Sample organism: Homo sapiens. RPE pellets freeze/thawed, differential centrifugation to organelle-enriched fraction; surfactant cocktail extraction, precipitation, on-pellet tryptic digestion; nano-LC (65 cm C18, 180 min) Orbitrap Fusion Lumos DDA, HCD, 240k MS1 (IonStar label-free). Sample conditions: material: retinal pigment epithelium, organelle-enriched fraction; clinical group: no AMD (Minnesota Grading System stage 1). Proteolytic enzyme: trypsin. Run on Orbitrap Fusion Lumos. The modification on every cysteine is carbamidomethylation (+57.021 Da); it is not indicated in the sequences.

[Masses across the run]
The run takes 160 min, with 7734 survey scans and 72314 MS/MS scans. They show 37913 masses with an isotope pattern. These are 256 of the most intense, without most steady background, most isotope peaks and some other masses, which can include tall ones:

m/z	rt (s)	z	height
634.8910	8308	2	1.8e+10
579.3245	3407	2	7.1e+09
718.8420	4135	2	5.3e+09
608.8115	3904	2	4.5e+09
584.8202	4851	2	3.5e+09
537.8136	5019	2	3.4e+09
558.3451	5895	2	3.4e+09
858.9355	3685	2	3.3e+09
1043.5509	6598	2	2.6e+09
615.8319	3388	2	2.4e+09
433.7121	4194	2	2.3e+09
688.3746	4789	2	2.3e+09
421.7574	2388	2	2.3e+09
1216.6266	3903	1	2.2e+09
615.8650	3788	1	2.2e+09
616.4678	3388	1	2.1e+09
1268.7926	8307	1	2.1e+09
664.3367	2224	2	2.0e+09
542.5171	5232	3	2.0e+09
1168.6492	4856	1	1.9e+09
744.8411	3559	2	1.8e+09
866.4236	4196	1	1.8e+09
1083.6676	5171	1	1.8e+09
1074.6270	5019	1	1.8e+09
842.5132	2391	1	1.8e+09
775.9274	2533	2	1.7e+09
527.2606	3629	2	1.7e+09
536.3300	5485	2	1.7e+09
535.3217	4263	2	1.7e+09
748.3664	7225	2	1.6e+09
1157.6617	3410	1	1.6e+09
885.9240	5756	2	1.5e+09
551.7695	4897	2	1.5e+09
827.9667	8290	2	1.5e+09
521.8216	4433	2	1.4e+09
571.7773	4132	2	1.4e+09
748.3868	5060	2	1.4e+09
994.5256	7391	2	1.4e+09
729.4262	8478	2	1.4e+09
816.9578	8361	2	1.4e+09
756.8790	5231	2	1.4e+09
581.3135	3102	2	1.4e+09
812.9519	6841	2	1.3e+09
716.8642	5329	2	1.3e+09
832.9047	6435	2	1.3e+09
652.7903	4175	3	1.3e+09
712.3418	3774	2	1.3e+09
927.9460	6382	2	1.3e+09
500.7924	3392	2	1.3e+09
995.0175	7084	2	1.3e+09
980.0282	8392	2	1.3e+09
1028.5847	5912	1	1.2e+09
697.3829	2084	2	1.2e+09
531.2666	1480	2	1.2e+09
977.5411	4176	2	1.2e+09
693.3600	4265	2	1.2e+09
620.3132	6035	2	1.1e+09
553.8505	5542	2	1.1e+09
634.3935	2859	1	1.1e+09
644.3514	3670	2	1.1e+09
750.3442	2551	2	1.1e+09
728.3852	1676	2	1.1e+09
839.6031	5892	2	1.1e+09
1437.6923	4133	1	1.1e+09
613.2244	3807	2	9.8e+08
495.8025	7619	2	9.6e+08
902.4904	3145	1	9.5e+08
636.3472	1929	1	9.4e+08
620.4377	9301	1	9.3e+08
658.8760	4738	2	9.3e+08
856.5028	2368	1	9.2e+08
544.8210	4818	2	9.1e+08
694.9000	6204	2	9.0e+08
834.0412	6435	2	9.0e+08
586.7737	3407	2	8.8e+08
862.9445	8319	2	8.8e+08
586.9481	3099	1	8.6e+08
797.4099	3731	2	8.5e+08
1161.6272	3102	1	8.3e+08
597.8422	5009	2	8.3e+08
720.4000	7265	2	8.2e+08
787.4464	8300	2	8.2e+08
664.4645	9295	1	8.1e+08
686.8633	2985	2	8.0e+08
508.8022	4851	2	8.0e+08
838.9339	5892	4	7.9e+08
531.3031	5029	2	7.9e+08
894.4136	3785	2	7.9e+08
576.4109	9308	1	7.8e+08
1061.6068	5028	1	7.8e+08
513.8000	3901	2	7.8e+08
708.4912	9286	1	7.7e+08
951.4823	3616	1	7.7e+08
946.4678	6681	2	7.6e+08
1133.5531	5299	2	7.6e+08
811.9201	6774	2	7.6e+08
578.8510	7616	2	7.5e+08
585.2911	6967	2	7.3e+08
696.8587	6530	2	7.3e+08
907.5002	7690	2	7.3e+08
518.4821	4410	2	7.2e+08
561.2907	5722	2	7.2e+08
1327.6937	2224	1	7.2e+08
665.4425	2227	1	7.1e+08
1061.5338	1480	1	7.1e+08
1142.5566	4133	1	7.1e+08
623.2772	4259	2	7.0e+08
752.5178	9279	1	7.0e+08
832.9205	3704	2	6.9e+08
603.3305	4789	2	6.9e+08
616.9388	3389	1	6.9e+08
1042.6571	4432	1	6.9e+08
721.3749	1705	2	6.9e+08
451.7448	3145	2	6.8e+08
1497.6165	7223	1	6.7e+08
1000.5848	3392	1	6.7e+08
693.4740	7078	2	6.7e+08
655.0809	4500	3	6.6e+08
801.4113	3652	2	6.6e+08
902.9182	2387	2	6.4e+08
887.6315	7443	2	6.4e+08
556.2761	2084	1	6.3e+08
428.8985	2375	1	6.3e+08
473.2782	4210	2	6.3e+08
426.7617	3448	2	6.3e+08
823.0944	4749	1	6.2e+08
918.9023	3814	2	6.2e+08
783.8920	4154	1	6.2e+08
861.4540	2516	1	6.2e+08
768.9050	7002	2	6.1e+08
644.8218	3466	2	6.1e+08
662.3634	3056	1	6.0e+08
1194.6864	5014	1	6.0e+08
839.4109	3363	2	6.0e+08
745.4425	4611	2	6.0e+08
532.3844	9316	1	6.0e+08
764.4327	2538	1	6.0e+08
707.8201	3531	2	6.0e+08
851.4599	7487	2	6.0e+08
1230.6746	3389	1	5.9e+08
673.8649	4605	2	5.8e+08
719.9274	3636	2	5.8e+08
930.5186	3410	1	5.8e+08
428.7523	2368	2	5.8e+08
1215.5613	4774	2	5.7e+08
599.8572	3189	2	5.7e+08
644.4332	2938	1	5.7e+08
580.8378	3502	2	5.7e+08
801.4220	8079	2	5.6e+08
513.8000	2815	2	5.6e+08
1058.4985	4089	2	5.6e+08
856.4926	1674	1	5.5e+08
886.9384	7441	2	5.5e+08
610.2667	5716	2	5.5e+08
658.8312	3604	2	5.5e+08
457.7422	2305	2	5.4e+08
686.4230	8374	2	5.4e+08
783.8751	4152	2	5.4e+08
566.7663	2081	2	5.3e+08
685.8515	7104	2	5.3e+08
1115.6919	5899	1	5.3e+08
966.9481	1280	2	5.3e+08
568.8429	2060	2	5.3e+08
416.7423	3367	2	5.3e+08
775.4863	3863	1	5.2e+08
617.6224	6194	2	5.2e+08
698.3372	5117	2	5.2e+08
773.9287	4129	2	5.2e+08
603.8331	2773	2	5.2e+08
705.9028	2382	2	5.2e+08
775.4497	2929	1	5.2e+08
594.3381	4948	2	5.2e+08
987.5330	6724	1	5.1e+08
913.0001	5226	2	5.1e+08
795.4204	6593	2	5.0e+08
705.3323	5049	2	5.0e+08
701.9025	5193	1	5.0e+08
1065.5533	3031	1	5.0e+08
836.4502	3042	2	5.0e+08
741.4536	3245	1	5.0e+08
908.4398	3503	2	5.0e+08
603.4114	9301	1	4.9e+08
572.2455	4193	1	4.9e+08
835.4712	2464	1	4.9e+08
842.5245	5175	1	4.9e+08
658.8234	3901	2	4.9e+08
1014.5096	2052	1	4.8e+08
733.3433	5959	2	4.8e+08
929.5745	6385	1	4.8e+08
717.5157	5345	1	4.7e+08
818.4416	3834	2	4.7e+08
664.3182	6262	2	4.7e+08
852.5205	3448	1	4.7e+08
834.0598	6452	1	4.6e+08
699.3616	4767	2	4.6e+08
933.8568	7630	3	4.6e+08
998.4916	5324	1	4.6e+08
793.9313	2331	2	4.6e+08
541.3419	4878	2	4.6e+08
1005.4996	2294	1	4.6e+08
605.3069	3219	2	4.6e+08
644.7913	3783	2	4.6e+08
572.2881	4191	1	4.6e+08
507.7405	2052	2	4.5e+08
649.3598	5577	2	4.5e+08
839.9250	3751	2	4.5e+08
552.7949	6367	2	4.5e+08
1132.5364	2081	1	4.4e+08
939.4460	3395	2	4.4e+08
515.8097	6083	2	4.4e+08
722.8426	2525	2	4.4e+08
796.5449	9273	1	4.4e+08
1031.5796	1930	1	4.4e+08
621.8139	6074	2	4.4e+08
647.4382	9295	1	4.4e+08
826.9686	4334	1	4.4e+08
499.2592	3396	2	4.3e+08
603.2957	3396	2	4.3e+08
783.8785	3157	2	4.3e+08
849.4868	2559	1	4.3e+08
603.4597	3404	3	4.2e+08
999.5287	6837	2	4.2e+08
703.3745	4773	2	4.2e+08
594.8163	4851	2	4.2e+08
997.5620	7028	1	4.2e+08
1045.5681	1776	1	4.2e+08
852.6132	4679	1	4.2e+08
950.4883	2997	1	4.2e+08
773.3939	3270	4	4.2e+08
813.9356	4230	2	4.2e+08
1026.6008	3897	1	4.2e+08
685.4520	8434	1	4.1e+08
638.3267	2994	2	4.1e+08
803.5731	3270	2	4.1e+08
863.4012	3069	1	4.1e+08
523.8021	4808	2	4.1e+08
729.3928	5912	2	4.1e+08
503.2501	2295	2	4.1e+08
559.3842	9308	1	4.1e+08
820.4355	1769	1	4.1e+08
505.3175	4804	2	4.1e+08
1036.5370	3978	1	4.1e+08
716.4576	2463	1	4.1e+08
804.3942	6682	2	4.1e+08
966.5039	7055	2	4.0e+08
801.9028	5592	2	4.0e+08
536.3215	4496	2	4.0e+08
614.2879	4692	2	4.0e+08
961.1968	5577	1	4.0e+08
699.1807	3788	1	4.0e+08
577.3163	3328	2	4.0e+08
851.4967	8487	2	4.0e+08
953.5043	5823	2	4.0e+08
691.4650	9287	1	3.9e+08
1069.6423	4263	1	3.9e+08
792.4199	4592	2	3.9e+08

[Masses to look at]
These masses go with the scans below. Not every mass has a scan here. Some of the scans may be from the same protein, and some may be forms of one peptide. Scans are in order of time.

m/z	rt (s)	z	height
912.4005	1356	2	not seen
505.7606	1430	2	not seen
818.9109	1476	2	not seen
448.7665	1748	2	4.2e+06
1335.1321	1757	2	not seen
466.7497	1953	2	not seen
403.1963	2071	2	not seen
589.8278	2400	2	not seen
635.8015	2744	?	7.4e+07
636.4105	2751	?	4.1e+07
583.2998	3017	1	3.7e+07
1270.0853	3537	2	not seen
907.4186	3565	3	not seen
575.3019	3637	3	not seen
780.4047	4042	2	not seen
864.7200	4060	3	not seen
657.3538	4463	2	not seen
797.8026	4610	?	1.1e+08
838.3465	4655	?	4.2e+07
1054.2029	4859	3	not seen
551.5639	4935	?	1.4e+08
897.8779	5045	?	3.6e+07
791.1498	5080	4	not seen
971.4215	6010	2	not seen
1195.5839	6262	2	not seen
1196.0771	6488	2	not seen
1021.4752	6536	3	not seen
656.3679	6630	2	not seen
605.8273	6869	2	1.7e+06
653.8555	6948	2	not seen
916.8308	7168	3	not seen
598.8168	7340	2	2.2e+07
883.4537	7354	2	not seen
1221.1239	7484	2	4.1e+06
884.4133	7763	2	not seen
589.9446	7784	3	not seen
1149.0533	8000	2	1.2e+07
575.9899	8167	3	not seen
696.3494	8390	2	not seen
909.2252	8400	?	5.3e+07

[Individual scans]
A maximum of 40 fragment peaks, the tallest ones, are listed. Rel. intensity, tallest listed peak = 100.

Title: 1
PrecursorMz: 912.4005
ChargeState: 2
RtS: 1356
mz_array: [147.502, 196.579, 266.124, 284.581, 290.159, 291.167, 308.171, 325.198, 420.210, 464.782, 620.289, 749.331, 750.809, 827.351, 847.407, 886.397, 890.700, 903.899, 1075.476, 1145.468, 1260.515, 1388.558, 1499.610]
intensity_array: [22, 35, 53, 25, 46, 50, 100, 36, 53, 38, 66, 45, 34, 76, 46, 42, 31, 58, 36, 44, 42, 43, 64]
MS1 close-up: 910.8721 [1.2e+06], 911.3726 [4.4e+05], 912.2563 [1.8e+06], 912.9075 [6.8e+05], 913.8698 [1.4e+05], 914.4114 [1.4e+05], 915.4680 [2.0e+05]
Fragment annotation: 291.167 = y3; 420.210 = y4; 620.289 = y6; 749.331 = y7; 886.397 = y8; 1260.515 = y11; 827.351 = y14^2+; 308.171 = b3; 1075.476 = b9; 1499.610 = y13-NH3; 290.159 = b3-H2O; 266.124 = int. HQ
Putative peptide: GLHQQDCVHEAEEGSK
Confidence: 0.99
Close rivals: none close

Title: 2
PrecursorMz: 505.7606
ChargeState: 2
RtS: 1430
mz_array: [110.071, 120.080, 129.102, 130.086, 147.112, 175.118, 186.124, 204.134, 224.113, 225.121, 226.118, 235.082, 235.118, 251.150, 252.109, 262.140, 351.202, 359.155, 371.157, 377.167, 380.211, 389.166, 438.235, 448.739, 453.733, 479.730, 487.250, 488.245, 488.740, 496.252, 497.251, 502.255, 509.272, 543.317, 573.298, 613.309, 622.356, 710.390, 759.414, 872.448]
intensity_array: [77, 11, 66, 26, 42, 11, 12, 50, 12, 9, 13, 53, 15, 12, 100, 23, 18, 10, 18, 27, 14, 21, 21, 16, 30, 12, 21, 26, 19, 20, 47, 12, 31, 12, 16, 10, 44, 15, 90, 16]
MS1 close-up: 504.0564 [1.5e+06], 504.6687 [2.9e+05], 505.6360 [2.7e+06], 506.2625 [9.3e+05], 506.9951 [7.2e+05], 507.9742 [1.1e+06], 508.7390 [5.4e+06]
Fragment annotation: 147.112 = y1; 204.134 = y2; 351.202 = y3; 438.235 = y4; 509.272 = y5; 622.356 = y6; 759.414 = y7; 380.211 = y7^2+; 448.739 = y8^2+; 252.109 = b2; 389.166 = b3; 502.255 = b4; 129.102 = y1-H2O; 130.086 = y1-NH3; 186.124 = y2-H2O; 235.082 = b2-NH3; 371.157 = b3-H2O; 224.113 = a2; 497.251 = precursor-NH3^2+; 251.150 = int. HL; 110.071 = imm. H; 120.080 = imm. F
Putative peptide: NHHLASFGK
Confidence: 0.99
Close rivals: none close

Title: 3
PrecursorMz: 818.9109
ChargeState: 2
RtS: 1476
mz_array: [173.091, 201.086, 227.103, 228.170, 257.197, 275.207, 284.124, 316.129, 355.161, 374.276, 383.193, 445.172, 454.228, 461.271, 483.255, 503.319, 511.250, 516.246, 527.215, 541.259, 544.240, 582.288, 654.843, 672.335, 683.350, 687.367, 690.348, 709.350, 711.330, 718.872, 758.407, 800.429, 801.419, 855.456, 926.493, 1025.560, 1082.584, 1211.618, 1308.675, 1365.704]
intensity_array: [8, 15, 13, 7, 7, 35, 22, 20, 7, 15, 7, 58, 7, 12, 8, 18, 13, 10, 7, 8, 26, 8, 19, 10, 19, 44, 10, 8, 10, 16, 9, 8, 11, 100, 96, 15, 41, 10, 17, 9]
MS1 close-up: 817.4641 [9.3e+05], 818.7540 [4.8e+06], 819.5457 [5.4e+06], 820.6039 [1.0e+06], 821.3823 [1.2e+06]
Fragment annotation: 275.207 = y2; 461.271 = y4; 687.367 = y6; 758.407 = y7; 855.456 = y8; 926.493 = y9; 1025.560 = y10; 1082.584 = y11; 1211.618 = y12; 1308.675 = y13; 654.843 = y13^2+; 1365.704 = y14; 683.350 = y14^2+; 718.872 = y15^2+; 201.086 = b2; 711.330 = b8; 257.197 = y2-H2O; 173.091 = a2; 227.103 = int. PE; 284.124 = int. GPE; 355.161 = int. EAGP; 383.193 = int. PEGV; 454.228 = int. PEGVA; 541.259 = int. PEGEK
Putative peptide: AEAGPEGVAPAPEGEKK
Confidence: 0.99
Close rivals: none close

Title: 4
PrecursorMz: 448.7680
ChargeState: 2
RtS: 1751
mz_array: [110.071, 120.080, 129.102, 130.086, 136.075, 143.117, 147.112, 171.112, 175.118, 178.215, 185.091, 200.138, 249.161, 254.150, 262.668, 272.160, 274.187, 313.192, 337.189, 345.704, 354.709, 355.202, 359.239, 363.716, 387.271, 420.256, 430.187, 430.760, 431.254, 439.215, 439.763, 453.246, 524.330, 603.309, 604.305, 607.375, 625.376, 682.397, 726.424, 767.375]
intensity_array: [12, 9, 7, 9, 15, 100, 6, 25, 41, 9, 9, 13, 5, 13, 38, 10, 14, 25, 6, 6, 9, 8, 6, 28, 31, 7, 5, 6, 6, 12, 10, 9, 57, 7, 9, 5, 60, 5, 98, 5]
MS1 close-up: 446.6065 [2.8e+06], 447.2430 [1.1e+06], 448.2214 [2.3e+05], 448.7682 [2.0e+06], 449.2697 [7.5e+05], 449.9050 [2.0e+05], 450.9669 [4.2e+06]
Fragment annotation: 175.118 = y1; 274.187 = y2; 387.271 = y3; 524.330 = y4; 262.668 = y4^2+; 625.376 = y5; 313.192 = y5^2+; 726.424 = y6; 363.716 = y6^2+; 420.256 = y7^2+; 171.112 = b2; 272.160 = b3; 354.709 = y6-H2O^2+; 254.150 = b3-H2O; 143.117 = a2; 439.763 = precursor-H2O^2+; 453.246 = int. LTTH; 110.071 = imm. H
Putative peptide: GLTTHLVR
Confidence: 0.99
Close rivals: none close

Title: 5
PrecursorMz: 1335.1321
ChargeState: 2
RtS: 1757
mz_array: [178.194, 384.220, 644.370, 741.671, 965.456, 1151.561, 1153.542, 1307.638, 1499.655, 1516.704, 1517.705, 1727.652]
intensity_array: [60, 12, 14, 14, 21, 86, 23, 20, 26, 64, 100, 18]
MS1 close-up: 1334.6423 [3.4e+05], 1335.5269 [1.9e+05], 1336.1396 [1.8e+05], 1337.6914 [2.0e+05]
Fragment annotation: none
Putative peptide: unidentified

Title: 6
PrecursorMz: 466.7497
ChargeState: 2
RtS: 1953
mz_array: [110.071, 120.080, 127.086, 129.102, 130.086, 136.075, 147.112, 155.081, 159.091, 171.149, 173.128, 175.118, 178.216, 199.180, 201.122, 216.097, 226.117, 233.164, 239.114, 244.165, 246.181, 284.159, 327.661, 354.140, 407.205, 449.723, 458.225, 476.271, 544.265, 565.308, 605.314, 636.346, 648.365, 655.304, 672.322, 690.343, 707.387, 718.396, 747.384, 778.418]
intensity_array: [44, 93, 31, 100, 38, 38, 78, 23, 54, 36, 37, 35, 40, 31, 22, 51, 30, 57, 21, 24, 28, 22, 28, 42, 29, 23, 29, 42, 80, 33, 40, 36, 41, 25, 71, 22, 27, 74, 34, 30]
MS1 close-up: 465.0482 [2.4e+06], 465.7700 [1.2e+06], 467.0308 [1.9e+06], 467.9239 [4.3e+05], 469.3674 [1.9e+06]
Fragment annotation: 175.118 = y1; 565.308 = y5; 636.346 = y6; 707.387 = y7; 778.418 = y8; 155.081 = b2; 226.117 = b3; 127.086 = a2; 120.080 = imm. F
Putative peptide: GPAAAFTAAR
Confidence: 0.99
Close rivals: none close

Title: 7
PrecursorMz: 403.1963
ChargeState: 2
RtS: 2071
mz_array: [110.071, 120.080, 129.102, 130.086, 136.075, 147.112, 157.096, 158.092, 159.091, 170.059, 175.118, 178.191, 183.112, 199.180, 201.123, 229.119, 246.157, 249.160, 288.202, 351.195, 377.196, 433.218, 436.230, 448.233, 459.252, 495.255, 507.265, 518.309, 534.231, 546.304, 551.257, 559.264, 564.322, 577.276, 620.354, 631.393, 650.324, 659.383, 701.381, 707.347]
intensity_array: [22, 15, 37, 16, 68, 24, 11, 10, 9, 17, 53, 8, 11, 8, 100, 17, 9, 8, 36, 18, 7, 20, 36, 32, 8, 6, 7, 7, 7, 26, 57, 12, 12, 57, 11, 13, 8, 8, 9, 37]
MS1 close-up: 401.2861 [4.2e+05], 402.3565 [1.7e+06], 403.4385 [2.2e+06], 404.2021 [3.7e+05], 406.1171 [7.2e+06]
Fragment annotation: 175.118 = y1; 246.157 = y2; 377.196 = y3; 448.233 = y4; 577.276 = y5; 229.119 = b2; 158.092 = y1-NH3; 559.264 = y5-H2O; 201.123 = a2
Putative peptide: DLEAMAR
Confidence: 0.99
Close rivals: none close

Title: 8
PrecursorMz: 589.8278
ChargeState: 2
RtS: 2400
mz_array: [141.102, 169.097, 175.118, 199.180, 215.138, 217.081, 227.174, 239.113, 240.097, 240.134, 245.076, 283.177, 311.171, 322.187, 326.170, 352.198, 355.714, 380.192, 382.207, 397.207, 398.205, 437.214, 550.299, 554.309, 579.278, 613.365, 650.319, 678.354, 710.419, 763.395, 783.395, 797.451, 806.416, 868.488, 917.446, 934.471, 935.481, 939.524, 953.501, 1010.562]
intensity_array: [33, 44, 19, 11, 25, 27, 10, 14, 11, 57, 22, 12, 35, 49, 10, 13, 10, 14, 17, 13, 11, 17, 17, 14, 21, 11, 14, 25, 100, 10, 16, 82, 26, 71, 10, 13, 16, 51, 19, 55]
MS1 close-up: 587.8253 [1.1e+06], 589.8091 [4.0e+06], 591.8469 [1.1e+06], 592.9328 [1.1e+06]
Fragment annotation: 175.118 = y1; 613.365 = y5; 710.419 = y6; 355.714 = y6^2+; 797.451 = y7; 868.488 = y8; 939.524 = y9; 1010.562 = y10; 554.309 = y11^2+; 169.097 = b2; 240.134 = b3; 311.171 = b4; 382.207 = b5; 141.102 = a2; 283.177 = a4; 326.170 = int. PEV; 398.205 = int. PAAAS
Putative peptide: APAAASPPEVIR
Confidence: 0.99
Close rivals: none close

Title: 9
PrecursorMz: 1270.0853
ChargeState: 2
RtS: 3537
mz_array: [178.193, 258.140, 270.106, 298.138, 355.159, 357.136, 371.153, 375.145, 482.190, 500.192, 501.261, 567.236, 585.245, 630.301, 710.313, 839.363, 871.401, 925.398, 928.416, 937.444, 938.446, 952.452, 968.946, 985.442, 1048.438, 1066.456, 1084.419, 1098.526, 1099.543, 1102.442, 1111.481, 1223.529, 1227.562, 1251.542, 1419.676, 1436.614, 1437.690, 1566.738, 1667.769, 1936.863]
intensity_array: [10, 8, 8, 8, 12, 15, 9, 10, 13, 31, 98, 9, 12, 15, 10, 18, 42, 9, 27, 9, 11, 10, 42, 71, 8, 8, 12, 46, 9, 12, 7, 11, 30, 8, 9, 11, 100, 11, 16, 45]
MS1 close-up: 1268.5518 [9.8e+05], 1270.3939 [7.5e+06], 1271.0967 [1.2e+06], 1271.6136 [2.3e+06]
Fragment annotation: 501.261 = y4; 630.301 = y5; 871.401 = y8; 928.416 = y9; 985.442 = y10; 1098.526 = y11; 1227.562 = y12; 1437.690 = y14; 1566.738 = y15; 1667.769 = y16; 1936.863 = y19; 968.946 = y19^2+; 1102.442 = b11; 258.140 = y2-NH3; 1419.676 = y14-H2O; 585.245 = b6-H2O; 1084.419 = b11-H2O; 270.106 = int. PGD; 298.138 = int. AEP; 371.153 = int. GSEP; 375.145 = int. ETGS; 500.192 = int. PGDTE
Putative peptide: VETGSEPGDTEPLELGGP[+15.9949]GAEPEQK
Confidence: 0.40
Close rivals: none close

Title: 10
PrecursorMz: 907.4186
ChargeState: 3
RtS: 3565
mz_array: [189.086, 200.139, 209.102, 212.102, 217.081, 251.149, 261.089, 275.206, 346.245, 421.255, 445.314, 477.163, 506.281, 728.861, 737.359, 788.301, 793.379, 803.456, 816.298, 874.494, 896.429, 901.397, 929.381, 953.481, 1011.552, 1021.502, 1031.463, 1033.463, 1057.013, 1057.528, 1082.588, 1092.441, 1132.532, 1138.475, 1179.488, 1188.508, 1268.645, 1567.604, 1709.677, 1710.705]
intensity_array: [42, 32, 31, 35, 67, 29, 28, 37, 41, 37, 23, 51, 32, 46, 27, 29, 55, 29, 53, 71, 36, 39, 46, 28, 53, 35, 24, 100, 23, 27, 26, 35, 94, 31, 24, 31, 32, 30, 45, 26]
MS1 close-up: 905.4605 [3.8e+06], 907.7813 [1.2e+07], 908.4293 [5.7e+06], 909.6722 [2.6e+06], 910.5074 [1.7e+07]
Fragment annotation: 275.206 = y2; 346.245 = y3; 445.314 = y4; 803.456 = y7; 874.494 = y8; 1011.552 = y9; 506.281 = y9^2+; 1082.588 = y10; 1268.645 = y12; 896.429 = y16^2+; 1021.502 = y18^2+; 1057.013 = y19^2+; 217.081 = b2; 477.163 = b4; 816.298 = b7; 929.381 = b8; 1092.441 = b9; 1179.488 = b10; 1567.604 = b13; 1709.677 = b15; 1138.475 = b20^2+; 189.086 = a2; 788.301 = a7; 200.139 = int. AK; 209.102 = int. AH; 251.149 = int. HL; 261.089 = int. EM
Putative peptide: SEMEMAHLYSLCDAAHAQTEVAKK
Confidence: 0.99
Close rivals: none close

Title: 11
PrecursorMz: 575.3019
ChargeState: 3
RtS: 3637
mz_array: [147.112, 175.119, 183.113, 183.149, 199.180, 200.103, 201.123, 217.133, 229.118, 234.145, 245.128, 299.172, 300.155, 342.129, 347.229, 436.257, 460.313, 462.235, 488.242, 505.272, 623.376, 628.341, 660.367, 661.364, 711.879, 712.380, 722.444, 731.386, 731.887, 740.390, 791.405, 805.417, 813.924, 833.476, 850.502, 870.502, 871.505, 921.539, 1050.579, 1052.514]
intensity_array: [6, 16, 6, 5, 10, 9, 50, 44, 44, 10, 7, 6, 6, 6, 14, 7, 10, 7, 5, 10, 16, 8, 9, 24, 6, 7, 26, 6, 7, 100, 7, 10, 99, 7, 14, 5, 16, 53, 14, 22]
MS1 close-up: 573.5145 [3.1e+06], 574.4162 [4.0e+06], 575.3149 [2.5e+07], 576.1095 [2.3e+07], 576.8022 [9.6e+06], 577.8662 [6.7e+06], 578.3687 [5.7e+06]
Fragment annotation: 175.119 = y1; 505.272 = y5; 661.364 = y7; 1052.514 = y10; 711.879 = y13^2+; 740.390 = y14^2+; 813.924 = y15^2+; 245.128 = b2; 488.242 = y5-NH3; 731.386 = y14-H2O^2+; 805.417 = y15-NH3^2+; 217.133 = a2; 183.113 = int. VT-H2O; 201.123 = int. VT; 712.380 = y13^2+ isotope; 731.887 = y14-H2O^2+ isotope
Putative peptide: PFGTIRPMYGVTASAR
Confidence: 0.90
Close rivals: none close

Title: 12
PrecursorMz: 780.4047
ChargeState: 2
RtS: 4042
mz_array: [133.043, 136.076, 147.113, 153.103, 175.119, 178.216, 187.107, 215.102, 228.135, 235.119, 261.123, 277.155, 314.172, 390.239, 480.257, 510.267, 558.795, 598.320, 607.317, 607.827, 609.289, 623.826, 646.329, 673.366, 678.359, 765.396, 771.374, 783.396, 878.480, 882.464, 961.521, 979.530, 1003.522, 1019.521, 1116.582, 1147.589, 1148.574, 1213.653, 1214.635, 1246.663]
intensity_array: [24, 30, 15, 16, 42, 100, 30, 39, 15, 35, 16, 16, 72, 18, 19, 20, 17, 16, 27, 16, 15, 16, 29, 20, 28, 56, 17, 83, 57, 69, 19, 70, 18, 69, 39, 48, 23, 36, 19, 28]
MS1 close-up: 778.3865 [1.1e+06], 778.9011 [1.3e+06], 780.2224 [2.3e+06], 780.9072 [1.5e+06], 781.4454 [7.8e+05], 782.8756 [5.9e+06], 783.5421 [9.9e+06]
Fragment annotation: 175.119 = y1; 646.329 = y6; 783.396 = y7; 882.464 = y8; 1019.521 = y9; 510.267 = y9^2+; 1147.589 = y10; 1246.663 = y11; 623.826 = y11^2+; 673.366 = y12^2+; 215.102 = b2; 314.172 = b3; 678.359 = b6; 187.107 = a2; 228.135 = int. VQ
Putative peptide: DVVVQHVHFD[-18.0106]GLGR
Confidence: 0.85
Close rivals: none close

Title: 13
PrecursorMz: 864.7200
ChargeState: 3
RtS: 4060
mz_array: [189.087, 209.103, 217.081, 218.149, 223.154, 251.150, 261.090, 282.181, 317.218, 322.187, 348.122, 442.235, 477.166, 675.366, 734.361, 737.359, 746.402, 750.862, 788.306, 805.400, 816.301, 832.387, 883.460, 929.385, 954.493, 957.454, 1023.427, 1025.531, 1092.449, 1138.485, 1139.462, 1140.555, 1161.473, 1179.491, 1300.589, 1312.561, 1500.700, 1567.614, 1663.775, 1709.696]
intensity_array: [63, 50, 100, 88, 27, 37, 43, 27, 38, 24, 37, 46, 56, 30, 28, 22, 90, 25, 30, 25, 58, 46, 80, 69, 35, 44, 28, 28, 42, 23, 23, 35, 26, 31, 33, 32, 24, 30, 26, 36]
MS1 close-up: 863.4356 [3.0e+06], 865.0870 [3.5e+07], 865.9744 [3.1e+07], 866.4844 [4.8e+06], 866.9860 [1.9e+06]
Against scan 10, this peptide measures about 128.10 Da lighter. Shared peaks include scan 10's b4, b7, b8, b9, b10, b13, b15 and b20^2+. Shifted by that mass: that scan's y3 to 218.149 (y2 here), y4 to 317.218 (y3 here), y7 to 675.366 (y6 here), y8 to 746.402 (y7 here), y9 to 883.460 (y8 here).
Fragment annotation: 218.149 = y2; 317.218 = y3; 675.366 = y6; 746.402 = y7; 883.460 = y8; 442.235 = y8^2+; 954.493 = y9; 1025.531 = y10; 1140.555 = y11; 1300.589 = y12; 1500.700 = y14; 750.862 = y14^2+; 1663.775 = y15; 832.387 = y15^2+; 957.454 = y17^2+; 217.081 = b2; 348.122 = b3; 477.166 = b4; 816.301 = b7; 929.385 = b8; 1092.449 = b9; 1179.491 = b10; 1567.614 = b13; 1709.696 = b15; 1023.427 = b18^2+; 1138.485 = b20^2+; 1161.473 = b10-H2O; 189.087 = a2; 788.306 = a7; 209.103 = int. AH; 223.154 = int. HL-CO; 251.150 = int. HL; 261.090 = int. EM; 322.187 = int. AHL
Putative peptide: SEMEMAHLYSLCDAAHAQTEVAK
Confidence: 0.99
Close rivals: none close

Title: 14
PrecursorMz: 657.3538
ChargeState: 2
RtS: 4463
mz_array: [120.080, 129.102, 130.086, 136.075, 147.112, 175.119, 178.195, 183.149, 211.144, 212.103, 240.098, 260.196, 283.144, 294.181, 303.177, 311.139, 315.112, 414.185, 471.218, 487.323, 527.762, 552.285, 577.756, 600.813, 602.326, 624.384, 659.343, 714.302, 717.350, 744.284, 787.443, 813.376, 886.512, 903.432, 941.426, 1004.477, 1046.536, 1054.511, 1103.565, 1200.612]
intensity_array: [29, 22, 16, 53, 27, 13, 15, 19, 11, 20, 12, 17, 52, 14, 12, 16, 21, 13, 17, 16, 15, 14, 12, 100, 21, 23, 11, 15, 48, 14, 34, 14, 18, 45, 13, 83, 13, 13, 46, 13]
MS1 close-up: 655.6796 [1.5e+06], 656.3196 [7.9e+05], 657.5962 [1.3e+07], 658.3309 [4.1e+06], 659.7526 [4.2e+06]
Fragment annotation: 147.112 = y1; 260.196 = y2; 487.323 = y4; 624.384 = y5; 787.443 = y6; 886.512 = y7; 1046.536 = y8; 1103.565 = y9; 552.285 = y9^2+; 1200.612 = y10; 600.813 = y10^2+; 211.144 = b2; 1054.511 = b9; 527.762 = b9^2+; 129.102 = y1-H2O; 130.086 = y1-NH3; 183.149 = a2; 315.112 = int. PGC; 714.302 = int. PGCVYH; 136.075 = imm. Y
Putative peptide: LPGCVYHVQLK
Confidence: 0.99
Close rivals: none close

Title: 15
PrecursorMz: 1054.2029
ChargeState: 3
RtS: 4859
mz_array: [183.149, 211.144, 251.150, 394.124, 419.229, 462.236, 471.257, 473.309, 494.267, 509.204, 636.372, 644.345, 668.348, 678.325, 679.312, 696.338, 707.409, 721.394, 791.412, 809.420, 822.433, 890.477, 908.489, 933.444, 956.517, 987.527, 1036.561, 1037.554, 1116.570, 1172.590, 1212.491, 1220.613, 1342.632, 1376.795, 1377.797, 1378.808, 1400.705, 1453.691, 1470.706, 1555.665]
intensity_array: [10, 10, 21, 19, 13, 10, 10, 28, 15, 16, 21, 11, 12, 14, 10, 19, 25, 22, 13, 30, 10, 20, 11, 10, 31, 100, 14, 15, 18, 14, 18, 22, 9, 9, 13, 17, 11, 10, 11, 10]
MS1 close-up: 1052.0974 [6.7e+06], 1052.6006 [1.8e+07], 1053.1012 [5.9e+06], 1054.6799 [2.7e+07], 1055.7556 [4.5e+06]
Fragment annotation: 890.477 = y8; 987.527 = y9; 494.267 = y9^2+; 1116.570 = y10; 1220.613 = y23^2+; 471.257 = b5; 721.394 = b7
Putative peptide: SLGNVIHPDVVVNGGQDQSKEPPYGADVLR
Confidence: 0.60
Close rivals: none close

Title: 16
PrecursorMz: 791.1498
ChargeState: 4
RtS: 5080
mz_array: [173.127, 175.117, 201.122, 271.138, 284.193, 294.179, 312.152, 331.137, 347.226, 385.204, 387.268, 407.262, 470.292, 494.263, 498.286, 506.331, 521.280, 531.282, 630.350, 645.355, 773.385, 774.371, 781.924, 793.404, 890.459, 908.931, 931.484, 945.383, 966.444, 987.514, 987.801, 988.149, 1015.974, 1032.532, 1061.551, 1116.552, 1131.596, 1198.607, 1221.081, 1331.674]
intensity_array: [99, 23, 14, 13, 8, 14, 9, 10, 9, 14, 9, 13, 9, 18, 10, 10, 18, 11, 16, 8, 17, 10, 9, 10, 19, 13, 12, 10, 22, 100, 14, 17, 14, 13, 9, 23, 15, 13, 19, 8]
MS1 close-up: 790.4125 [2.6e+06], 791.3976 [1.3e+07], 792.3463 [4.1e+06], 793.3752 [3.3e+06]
Fragment annotation: 175.117 = y1; 387.268 = y3; 630.350 = y6; 793.404 = y7; 890.459 = y8; 987.514 = y9; 494.263 = y9^2+; 1116.552 = y10; 1331.674 = y12; 908.931 = y17^2+; 966.444 = y18^2+; 1015.974 = y19^2+; 1221.081 = y23^2+; 987.801 = y28^3+; 201.122 = b2; 1032.532 = b10; 1131.596 = b11; 173.127 = a2; 271.138 = int. GNV; 312.152 = int. PDV
Putative peptide: SLGNVIHPDVVVN[+0.9840]GGQDQSKEPPYGADVLR
Confidence: 0.90
Close rivals: none close

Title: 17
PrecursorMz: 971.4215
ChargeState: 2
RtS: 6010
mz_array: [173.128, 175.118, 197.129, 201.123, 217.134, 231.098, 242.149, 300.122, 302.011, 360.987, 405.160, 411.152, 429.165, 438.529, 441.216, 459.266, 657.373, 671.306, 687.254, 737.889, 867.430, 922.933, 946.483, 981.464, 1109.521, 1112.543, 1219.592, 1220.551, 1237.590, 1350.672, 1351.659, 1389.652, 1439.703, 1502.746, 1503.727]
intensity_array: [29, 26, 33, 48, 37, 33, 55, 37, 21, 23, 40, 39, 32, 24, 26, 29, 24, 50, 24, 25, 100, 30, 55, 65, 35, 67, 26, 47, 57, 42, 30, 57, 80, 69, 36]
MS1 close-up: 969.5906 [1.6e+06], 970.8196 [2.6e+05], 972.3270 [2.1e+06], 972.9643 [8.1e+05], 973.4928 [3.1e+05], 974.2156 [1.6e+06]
Fragment annotation: none
Putative peptide: unidentified

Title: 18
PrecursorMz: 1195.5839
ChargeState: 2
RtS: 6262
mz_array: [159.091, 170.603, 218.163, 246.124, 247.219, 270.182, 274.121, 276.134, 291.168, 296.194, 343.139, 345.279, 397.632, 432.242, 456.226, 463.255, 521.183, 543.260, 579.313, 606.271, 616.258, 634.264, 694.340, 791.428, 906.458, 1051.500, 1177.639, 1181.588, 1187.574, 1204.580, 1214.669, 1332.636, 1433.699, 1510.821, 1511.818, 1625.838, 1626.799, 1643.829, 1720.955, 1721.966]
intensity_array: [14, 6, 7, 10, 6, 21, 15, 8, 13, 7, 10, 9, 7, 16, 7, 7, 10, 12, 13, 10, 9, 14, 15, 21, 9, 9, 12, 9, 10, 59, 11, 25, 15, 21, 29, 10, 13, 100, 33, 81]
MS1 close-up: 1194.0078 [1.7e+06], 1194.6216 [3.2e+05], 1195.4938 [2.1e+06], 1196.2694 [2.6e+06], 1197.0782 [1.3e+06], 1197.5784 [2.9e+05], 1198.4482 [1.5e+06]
Fragment annotation: 291.168 = y3; 463.255 = y5; 791.428 = y8; 906.458 = y9; 1204.580 = y12; 1332.636 = y14; 1433.699 = y15; 1643.829 = y17; 634.264 = b5; 1187.574 = y12-NH3; 1625.838 = y17-H2O; 1626.799 = y17-NH3; 456.226 = b4-H2O; 616.258 = b5-H2O; 606.271 = a5; 246.124 = int. SW-CO; 274.121 = int. SW; 521.183 = int. SSWC; 159.091 = imm. W
Putative peptide: LSSWCIPLTGAPNSDNTLATSGK
Confidence: 0.90
Close rivals: none close

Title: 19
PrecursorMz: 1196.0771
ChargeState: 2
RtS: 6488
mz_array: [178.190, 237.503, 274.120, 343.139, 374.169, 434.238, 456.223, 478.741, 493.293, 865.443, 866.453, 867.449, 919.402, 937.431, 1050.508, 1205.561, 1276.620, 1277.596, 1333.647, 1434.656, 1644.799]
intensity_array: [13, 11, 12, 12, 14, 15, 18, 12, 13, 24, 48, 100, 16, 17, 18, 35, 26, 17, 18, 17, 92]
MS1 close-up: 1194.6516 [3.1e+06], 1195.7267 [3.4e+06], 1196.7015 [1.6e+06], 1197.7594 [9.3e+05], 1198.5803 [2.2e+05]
Fragment annotation: 1205.561 = y12; 1276.620 = y13; 1333.647 = y14; 1434.656 = y15; 1644.799 = y17; 456.223 = b4-H2O
Putative peptide: LSSWCIPLTGAPNSDN[+0.9840]TLATSGK
Confidence: 0.25
Close rivals: LSSWCIPLTGAPN[+0.9840]SDNTLATSGK (prob. 0.25)
Positional isomers that this scan does not fully resolve.

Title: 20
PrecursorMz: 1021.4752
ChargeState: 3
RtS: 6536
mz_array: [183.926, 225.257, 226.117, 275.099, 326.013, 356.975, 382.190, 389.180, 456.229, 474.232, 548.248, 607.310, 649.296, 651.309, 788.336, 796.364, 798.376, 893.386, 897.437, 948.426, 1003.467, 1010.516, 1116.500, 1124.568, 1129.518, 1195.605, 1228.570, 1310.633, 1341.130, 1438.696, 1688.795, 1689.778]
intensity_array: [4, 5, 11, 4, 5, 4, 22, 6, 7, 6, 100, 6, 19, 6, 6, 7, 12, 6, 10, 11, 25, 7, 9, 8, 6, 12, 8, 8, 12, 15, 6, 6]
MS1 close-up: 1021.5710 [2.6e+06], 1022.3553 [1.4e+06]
Fragment annotation: 651.309 = y5; 798.376 = y6; 897.437 = y7; 1010.516 = y8; 1124.568 = y9; 1195.605 = y10; 1310.633 = y11; 1689.778 = y14; 1228.570 = y21^2+; 1341.130 = y23^2+; 382.190 = b3; 607.310 = b5; 948.426 = b8; 1116.500 = b10
Putative peptide: LMHPQPEDPAKESYQ[+0.9840]DANLVFEEFAR
Confidence: 0.50
Close rivals: none close

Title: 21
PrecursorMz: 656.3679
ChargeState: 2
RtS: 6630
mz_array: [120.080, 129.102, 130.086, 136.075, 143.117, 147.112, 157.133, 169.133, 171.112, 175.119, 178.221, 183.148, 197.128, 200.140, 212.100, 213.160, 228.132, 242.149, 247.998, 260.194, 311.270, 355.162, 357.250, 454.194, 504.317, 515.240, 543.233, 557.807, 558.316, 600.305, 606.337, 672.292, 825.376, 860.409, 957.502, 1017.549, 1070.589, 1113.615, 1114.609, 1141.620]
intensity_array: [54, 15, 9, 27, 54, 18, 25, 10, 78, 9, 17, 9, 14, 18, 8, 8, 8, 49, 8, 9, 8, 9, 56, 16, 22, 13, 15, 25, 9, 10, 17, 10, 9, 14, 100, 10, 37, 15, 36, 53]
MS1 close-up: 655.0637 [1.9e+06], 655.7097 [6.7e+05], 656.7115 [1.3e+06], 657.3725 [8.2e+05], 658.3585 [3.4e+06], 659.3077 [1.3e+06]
Fragment annotation: 147.112 = y1; 260.194 = y2; 357.250 = y3; 504.317 = y4; 957.502 = y9; 1070.589 = y10; 1141.620 = y11; 171.112 = b2; 242.149 = b3; 129.102 = y1-H2O; 130.086 = y1-NH3; 143.117 = a2; 120.080 = imm. F
Putative peptide: VAAIDN[-17.0265]GLAFPLK
Confidence: 0.65
Close rivals: none close

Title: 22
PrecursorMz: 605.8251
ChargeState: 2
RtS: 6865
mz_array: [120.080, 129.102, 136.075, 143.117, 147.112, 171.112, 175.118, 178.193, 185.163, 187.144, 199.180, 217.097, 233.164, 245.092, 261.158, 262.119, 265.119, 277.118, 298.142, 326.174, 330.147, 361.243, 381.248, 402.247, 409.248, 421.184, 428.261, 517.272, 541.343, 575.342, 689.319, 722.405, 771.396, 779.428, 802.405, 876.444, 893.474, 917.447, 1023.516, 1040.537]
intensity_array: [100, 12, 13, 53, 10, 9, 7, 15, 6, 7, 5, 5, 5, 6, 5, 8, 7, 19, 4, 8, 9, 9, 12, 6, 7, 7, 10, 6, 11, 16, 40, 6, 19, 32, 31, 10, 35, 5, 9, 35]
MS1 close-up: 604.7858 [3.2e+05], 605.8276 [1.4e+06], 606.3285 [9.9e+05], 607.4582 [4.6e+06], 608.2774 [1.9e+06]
Fragment annotation: 147.112 = y1; 361.243 = y3; 575.342 = y5; 722.405 = y6; 779.428 = y7; 893.474 = y8; 1040.537 = y9; 171.112 = b2; 129.102 = y1-H2O; 876.444 = y8-NH3; 1023.516 = y9-NH3; 143.117 = a2; 233.164 = int. IF-CO; 261.158 = int. IF; 262.119 = int. FN; 120.080 = imm. F
Putative peptide: GIFNGFS[+27.9949]VTLK
Confidence: 0.85
Close rivals: none close

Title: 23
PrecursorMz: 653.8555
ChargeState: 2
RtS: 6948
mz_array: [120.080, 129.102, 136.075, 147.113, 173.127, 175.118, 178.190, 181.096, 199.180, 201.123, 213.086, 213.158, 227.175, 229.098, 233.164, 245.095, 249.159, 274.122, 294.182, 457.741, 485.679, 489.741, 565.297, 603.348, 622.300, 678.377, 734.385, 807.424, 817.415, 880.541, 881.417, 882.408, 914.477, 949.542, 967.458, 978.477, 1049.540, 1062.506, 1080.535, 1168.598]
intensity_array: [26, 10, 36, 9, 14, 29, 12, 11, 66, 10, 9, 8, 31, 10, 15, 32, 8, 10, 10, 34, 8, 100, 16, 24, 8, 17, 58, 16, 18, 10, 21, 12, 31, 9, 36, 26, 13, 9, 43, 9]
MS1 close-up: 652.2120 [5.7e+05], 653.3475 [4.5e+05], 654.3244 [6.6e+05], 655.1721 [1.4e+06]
Fragment annotation: 147.113 = y1; 294.182 = y2; 565.297 = y5; 678.377 = y6; 807.424 = y7; 967.458 = y8; 1080.535 = y9; 227.175 = b2; 914.477 = b8; 129.102 = y1-H2O; 199.180 = a2; 120.080 = imm. F
Putative peptide: IIICEIGDVFK
Confidence: 0.99
Close rivals: none close

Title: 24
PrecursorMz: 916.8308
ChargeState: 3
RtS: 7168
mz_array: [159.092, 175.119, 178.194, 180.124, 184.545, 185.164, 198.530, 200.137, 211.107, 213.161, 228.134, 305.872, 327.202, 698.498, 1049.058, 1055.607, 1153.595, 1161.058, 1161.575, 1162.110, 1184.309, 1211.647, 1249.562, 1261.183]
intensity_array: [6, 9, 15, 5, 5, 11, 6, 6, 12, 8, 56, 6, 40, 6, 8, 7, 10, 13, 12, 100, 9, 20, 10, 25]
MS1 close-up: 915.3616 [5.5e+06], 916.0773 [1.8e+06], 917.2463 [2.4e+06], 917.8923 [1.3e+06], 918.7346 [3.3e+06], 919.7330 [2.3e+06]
Fragment annotation: 175.119 = y1; 1055.607 = y10; 1049.058 = y19^2+; 1162.110 = y21^2+; 1211.647 = y22^2+; 1261.183 = y23^2+; 228.134 = b2; 327.202 = b3; 1153.595 = y21-NH3^2+; 211.107 = b2-NH3; 200.137 = a2
Putative peptide: VQVVPESDVVEVYLHPGAVVFGRPR
Confidence: 0.90
Close rivals: none close

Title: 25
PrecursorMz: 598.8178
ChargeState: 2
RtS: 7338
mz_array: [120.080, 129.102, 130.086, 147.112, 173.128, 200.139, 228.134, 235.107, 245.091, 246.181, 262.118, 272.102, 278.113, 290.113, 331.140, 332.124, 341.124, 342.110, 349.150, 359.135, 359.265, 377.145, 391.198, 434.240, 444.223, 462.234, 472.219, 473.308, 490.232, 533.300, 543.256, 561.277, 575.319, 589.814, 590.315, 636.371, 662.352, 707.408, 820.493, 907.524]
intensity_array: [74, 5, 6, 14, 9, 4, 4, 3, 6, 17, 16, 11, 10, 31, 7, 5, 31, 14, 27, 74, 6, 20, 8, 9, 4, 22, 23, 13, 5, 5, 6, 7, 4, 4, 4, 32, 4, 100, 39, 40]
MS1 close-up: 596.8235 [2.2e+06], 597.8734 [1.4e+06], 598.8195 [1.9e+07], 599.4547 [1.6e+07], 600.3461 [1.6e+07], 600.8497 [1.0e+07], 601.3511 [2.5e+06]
Fragment annotation: 147.112 = y1; 278.113 = b2; 391.198 = b3; 462.234 = b4; 129.102 = y1-H2O; 130.086 = y1-NH3; 444.223 = b4-H2O; 434.240 = a4; 589.814 = precursor-H2O^2+; 590.315 = precursor-NH3^2+; 120.080 = imm. F
Putative peptide: NYIASSGPLFK
Confidence: 0.75
Close rivals: none close

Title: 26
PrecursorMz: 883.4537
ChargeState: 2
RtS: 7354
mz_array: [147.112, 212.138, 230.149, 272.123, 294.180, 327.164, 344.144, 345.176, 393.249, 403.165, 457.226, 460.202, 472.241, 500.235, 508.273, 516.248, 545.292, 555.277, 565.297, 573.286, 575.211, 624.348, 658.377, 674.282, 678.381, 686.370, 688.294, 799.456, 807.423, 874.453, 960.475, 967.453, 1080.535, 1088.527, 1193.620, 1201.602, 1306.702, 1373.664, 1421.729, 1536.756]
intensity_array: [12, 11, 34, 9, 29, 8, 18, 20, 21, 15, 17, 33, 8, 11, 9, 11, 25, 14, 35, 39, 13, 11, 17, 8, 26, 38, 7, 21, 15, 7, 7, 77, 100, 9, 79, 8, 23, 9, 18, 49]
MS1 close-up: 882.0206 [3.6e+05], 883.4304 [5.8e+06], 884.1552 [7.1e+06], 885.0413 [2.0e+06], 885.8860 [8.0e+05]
Relative to scan 23, this peptide measures about 459.20 Da heavier. Recurring here: that scan's y1, y2, y5, y6, y7, y8 and y9. Moved by the same mass: scan 23's b2 to 686.370 (b6 here), b8 to 1373.664 (b12 here).
Fragment annotation: 147.112 = y1; 294.180 = y2; 393.249 = y3; 508.273 = y4; 565.297 = y5; 678.381 = y6; 807.423 = y7; 967.453 = y8; 1080.535 = y9; 1193.620 = y10; 1306.702 = y11; 1421.729 = y12; 1536.756 = y13; 230.149 = b2; 345.176 = b3; 460.202 = b4; 573.286 = b5; 686.370 = b6; 799.456 = b7; 1088.527 = b9; 1201.602 = b10; 1373.664 = b12; 212.138 = b2-H2O; 327.164 = b3-H2O; 555.277 = b5-H2O; 545.292 = a5; 658.377 = a6; 874.453 = precursor-H2O^2+; 272.123 = int. GDV; 344.144 = int. DDI; 403.165 = int. ICE; 457.226 = int. DDII; 472.241 = int. KDDI; 516.248 = int. IICE
Putative peptide: TKDDIIICEIGDVFK
Confidence: 0.99
Close rivals: none close

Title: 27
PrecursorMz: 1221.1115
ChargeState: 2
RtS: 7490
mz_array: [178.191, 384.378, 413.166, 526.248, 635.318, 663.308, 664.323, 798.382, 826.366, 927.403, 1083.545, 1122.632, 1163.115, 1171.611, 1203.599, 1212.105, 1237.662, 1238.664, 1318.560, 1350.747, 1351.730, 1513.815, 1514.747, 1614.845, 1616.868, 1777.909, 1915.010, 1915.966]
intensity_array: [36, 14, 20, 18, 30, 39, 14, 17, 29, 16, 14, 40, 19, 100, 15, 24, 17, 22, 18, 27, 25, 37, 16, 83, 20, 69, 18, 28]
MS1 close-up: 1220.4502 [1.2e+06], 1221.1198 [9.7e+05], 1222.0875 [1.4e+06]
Fragment annotation: none
Putative peptide: no confident match

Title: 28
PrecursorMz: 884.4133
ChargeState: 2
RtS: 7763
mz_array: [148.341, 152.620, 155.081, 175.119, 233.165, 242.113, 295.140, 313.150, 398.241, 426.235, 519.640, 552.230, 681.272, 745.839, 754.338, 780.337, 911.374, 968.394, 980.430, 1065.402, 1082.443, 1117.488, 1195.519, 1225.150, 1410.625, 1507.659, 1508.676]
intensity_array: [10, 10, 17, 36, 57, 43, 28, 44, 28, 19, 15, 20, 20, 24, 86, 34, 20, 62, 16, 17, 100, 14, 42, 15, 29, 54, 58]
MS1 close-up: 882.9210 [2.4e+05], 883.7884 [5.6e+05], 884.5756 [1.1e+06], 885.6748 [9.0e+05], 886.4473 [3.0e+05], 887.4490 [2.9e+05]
Fragment annotation: 175.119 = y1; 552.230 = y4; 681.272 = y5; 780.337 = y6; 911.374 = y7; 968.394 = y8; 1082.443 = y9; 1195.519 = y10; 1410.625 = y13; 1507.659 = y14; 754.338 = y14^2+; 1065.402 = y9-NH3; 745.839 = y14-NH3^2+; 233.165 = a2; 155.081 = int. PG; 242.113 = int. PGS; 313.150 = int. PGSA; 426.235 = int. PGSAL
Putative peptide: FIPGSALNGMVEMMDR
Confidence: 0.99
Close rivals: none close

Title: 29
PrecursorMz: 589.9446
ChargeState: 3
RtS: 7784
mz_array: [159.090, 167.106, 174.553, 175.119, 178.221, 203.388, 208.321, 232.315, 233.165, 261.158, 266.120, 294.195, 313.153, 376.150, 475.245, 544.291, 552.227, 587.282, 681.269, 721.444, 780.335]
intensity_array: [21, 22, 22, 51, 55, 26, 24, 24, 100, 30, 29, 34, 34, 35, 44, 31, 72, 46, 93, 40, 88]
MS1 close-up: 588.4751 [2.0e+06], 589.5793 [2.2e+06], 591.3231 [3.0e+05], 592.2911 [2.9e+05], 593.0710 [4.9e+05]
The same neutral mass as scan 28, in a different charge state and at about the same time. Shared peaks include that scan's y1, y4, y5 and y6.
Fragment annotation: 175.119 = y1; 552.227 = y4; 681.269 = y5; 780.335 = y6; 261.158 = b2; 233.165 = a2; 313.153 = int. PGSA
Putative peptide: FIPGSALNGMVEMMDR
Confidence: 0.90
Close rivals: none close

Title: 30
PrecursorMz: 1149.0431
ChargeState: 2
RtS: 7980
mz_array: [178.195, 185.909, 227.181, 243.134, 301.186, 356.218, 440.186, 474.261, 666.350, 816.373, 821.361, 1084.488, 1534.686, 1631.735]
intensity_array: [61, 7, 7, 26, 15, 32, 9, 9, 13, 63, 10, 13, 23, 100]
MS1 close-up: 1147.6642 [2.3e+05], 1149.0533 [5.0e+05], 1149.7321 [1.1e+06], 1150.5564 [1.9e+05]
Fragment annotation: 301.186 = y3; 1534.686 = y15; 1631.735 = y16; 816.373 = y16^2+; 243.134 = b2; 356.218 = b3; 666.350 = b5
Putative peptide: ELLFYPPSMEAVVSGESCPGK
Confidence: 0.90
Close rivals: none close

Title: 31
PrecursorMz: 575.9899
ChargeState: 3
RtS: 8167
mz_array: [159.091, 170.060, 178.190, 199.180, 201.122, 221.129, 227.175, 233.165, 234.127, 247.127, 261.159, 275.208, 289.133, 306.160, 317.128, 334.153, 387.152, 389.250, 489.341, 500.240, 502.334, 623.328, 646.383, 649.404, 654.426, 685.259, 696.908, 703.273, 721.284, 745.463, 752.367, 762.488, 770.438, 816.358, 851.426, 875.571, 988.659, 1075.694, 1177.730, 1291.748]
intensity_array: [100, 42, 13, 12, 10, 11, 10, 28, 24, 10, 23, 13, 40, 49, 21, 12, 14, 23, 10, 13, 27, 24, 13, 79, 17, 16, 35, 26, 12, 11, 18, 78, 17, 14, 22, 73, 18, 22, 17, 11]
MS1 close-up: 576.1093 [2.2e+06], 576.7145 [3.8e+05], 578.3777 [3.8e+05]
Fragment annotation: 275.208 = y2; 389.250 = y3; 502.334 = y4; 649.404 = y5; 762.488 = y6; 875.571 = y7; 988.659 = y8; 1075.694 = y9; 1291.748 = y11; 646.383 = y11^2+; 696.908 = y12^2+; 770.438 = y13^2+; 334.153 = b2; 745.463 = y6-NH3; 306.160 = a2; 199.180 = int. II-CO; 201.122 = int. SI; 227.175 = int. II; 233.165 = int. LF-CO; 261.159 = int. LF; 159.091 = imm. W
Putative peptide: WFTDTSIILFLNKK
Confidence: 0.99
Close rivals: none close

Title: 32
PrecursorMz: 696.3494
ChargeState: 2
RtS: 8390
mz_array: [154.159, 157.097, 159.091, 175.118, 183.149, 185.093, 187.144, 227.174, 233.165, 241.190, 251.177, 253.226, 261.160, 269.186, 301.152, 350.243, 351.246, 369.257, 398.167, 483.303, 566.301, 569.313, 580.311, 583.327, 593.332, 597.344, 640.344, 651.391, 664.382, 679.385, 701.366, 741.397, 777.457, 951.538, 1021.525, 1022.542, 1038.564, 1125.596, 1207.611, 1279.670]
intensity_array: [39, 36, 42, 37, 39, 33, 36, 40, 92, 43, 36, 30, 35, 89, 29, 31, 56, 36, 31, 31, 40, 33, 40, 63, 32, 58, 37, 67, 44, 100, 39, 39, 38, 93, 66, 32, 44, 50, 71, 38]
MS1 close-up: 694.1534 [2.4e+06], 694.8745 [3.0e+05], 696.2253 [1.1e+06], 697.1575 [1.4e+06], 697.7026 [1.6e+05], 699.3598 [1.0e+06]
Fragment annotation: 175.118 = y1; 593.332 = y5; 664.382 = y6; 777.457 = y7; 1021.525 = y9; 1207.611 = y10; 185.093 = b2; 157.097 = a2; 159.091 = imm. W
Putative peptide: SPWDELALAFSR
Confidence: 0.99
Close rivals: none close

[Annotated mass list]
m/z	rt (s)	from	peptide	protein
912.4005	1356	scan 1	GLHQQDCVHEAEEGSK	TBC1D14
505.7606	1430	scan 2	NHHLASFGK	PEX2
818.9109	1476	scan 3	AEAGPEGVAPAPEGEKK	HYOU1
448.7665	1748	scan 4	GLTTHLVR	SLC25A36
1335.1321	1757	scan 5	unknown	-
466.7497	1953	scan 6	GPAAAFTAAR	PIGX
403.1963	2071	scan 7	DLEAMAR	SURF1
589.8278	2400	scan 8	APAAASPPEVIR	PEX10
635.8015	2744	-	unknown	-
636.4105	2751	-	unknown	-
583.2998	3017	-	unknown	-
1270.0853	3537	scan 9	VETGSEPGDTEPLELGGP[+15.9949]GAEPEQK (only a guess)	HYOU1, if the peptide is right
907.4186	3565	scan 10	SEMEMAHLYSLCDAAHAQTEVAKK	TOMM70
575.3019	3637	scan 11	PFGTIRPMYGVTASAR	TREX1
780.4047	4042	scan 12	DVVVQHVHFD[-18.0106]GLGR	SAMM50
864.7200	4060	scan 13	SEMEMAHLYSLCDAAHAQTEVAK	TOMM70
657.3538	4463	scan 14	LPGCVYHVQLK	NOMO2 (or a close relative)
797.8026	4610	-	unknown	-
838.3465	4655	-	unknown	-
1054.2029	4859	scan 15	SLGNVIHPDVVVNGGQDQSKEPPYGADVLR (uncertain)	IARS2, if the peptide is right
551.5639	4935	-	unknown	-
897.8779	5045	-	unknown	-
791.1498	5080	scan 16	SLGNVIHPDVVVN[+0.9840]GGQDQSKEPPYGADVLR	IARS2
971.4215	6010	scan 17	unknown	-
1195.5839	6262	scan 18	LSSWCIPLTGAPNSDNTLATSGK	PEX2
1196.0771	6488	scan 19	LSSWCIPLTGAPNSDN[+0.9840]TLATSGK (only a guess)	PEX2, if the peptide is right
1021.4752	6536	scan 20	LMHPQPEDPAKESYQ[+0.9840]DANLVFEEFAR (only a guess)	SAG, if the peptide is right
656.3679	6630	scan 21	VAAIDN[-17.0265]GLAFPLK (uncertain)	PI4K2A, if the peptide is right
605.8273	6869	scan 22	GIFNGFS[+27.9949]VTLK	SLC25A3 (or a close relative)
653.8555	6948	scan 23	IIICEIGDVFK	SAMM50
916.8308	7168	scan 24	VQVVPESDVVEVYLHPGAVVFGRPR	SPG7
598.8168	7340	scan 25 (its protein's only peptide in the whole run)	NYIASSGPLFK (uncertain)	ANO3, if the peptide is right (rests on one peptide)
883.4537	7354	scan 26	TKDDIIICEIGDVFK	SAMM50
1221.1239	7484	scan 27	unknown	-
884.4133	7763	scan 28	FIPGSALNGMVEMMDR	IARS2
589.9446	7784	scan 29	FIPGSALNGMVEMMDR	IARS2
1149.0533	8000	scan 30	ELLFYPPSMEAVVSGESCPGK	NOMO2 (or a close relative)
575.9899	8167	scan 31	WFTDTSIILFLNKK	GNAI2 (or a close relative)
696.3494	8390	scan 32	SPWDELALAFSR	TMEM38B
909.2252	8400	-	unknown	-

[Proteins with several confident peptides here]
- Scans 2 and 18: 2 peptides of Peroxisome biogenesis factor 2 (PEX2, P28328). These scans cover residues 126-134 and 220-242 of its 305 residues. Scan 19 may belong here too.
- Scans 10 and 13: 2 peptides of Mitochondrial import receptor subunit TOM70 (TOMM70, O94826). These scans cover residues 577-600 of its 608 residues.
- Scans 12, 23 and 26: 3 peptides of Sorting and assembly machinery component 50 homolog (SAMM50, Q9Y512). These scans cover residues 44-72 of its 469 residues.
- Scans 14 and 30: 2 peptides of BOS complex subunit NOMO2 (NOMO2, Q5JPE7). These scans cover residues 771-791 and 1009-1019 of its 1267 residues. Each could also come from a close relative.
- Scans 16, 28 and 29: 2 peptides of Isoleucine--tRNA ligase, mitochondrial (IARS2, Q9NSE4). These scans cover residues 501-516 and 668-697 of its 1012 residues. Scan 15 may belong here too.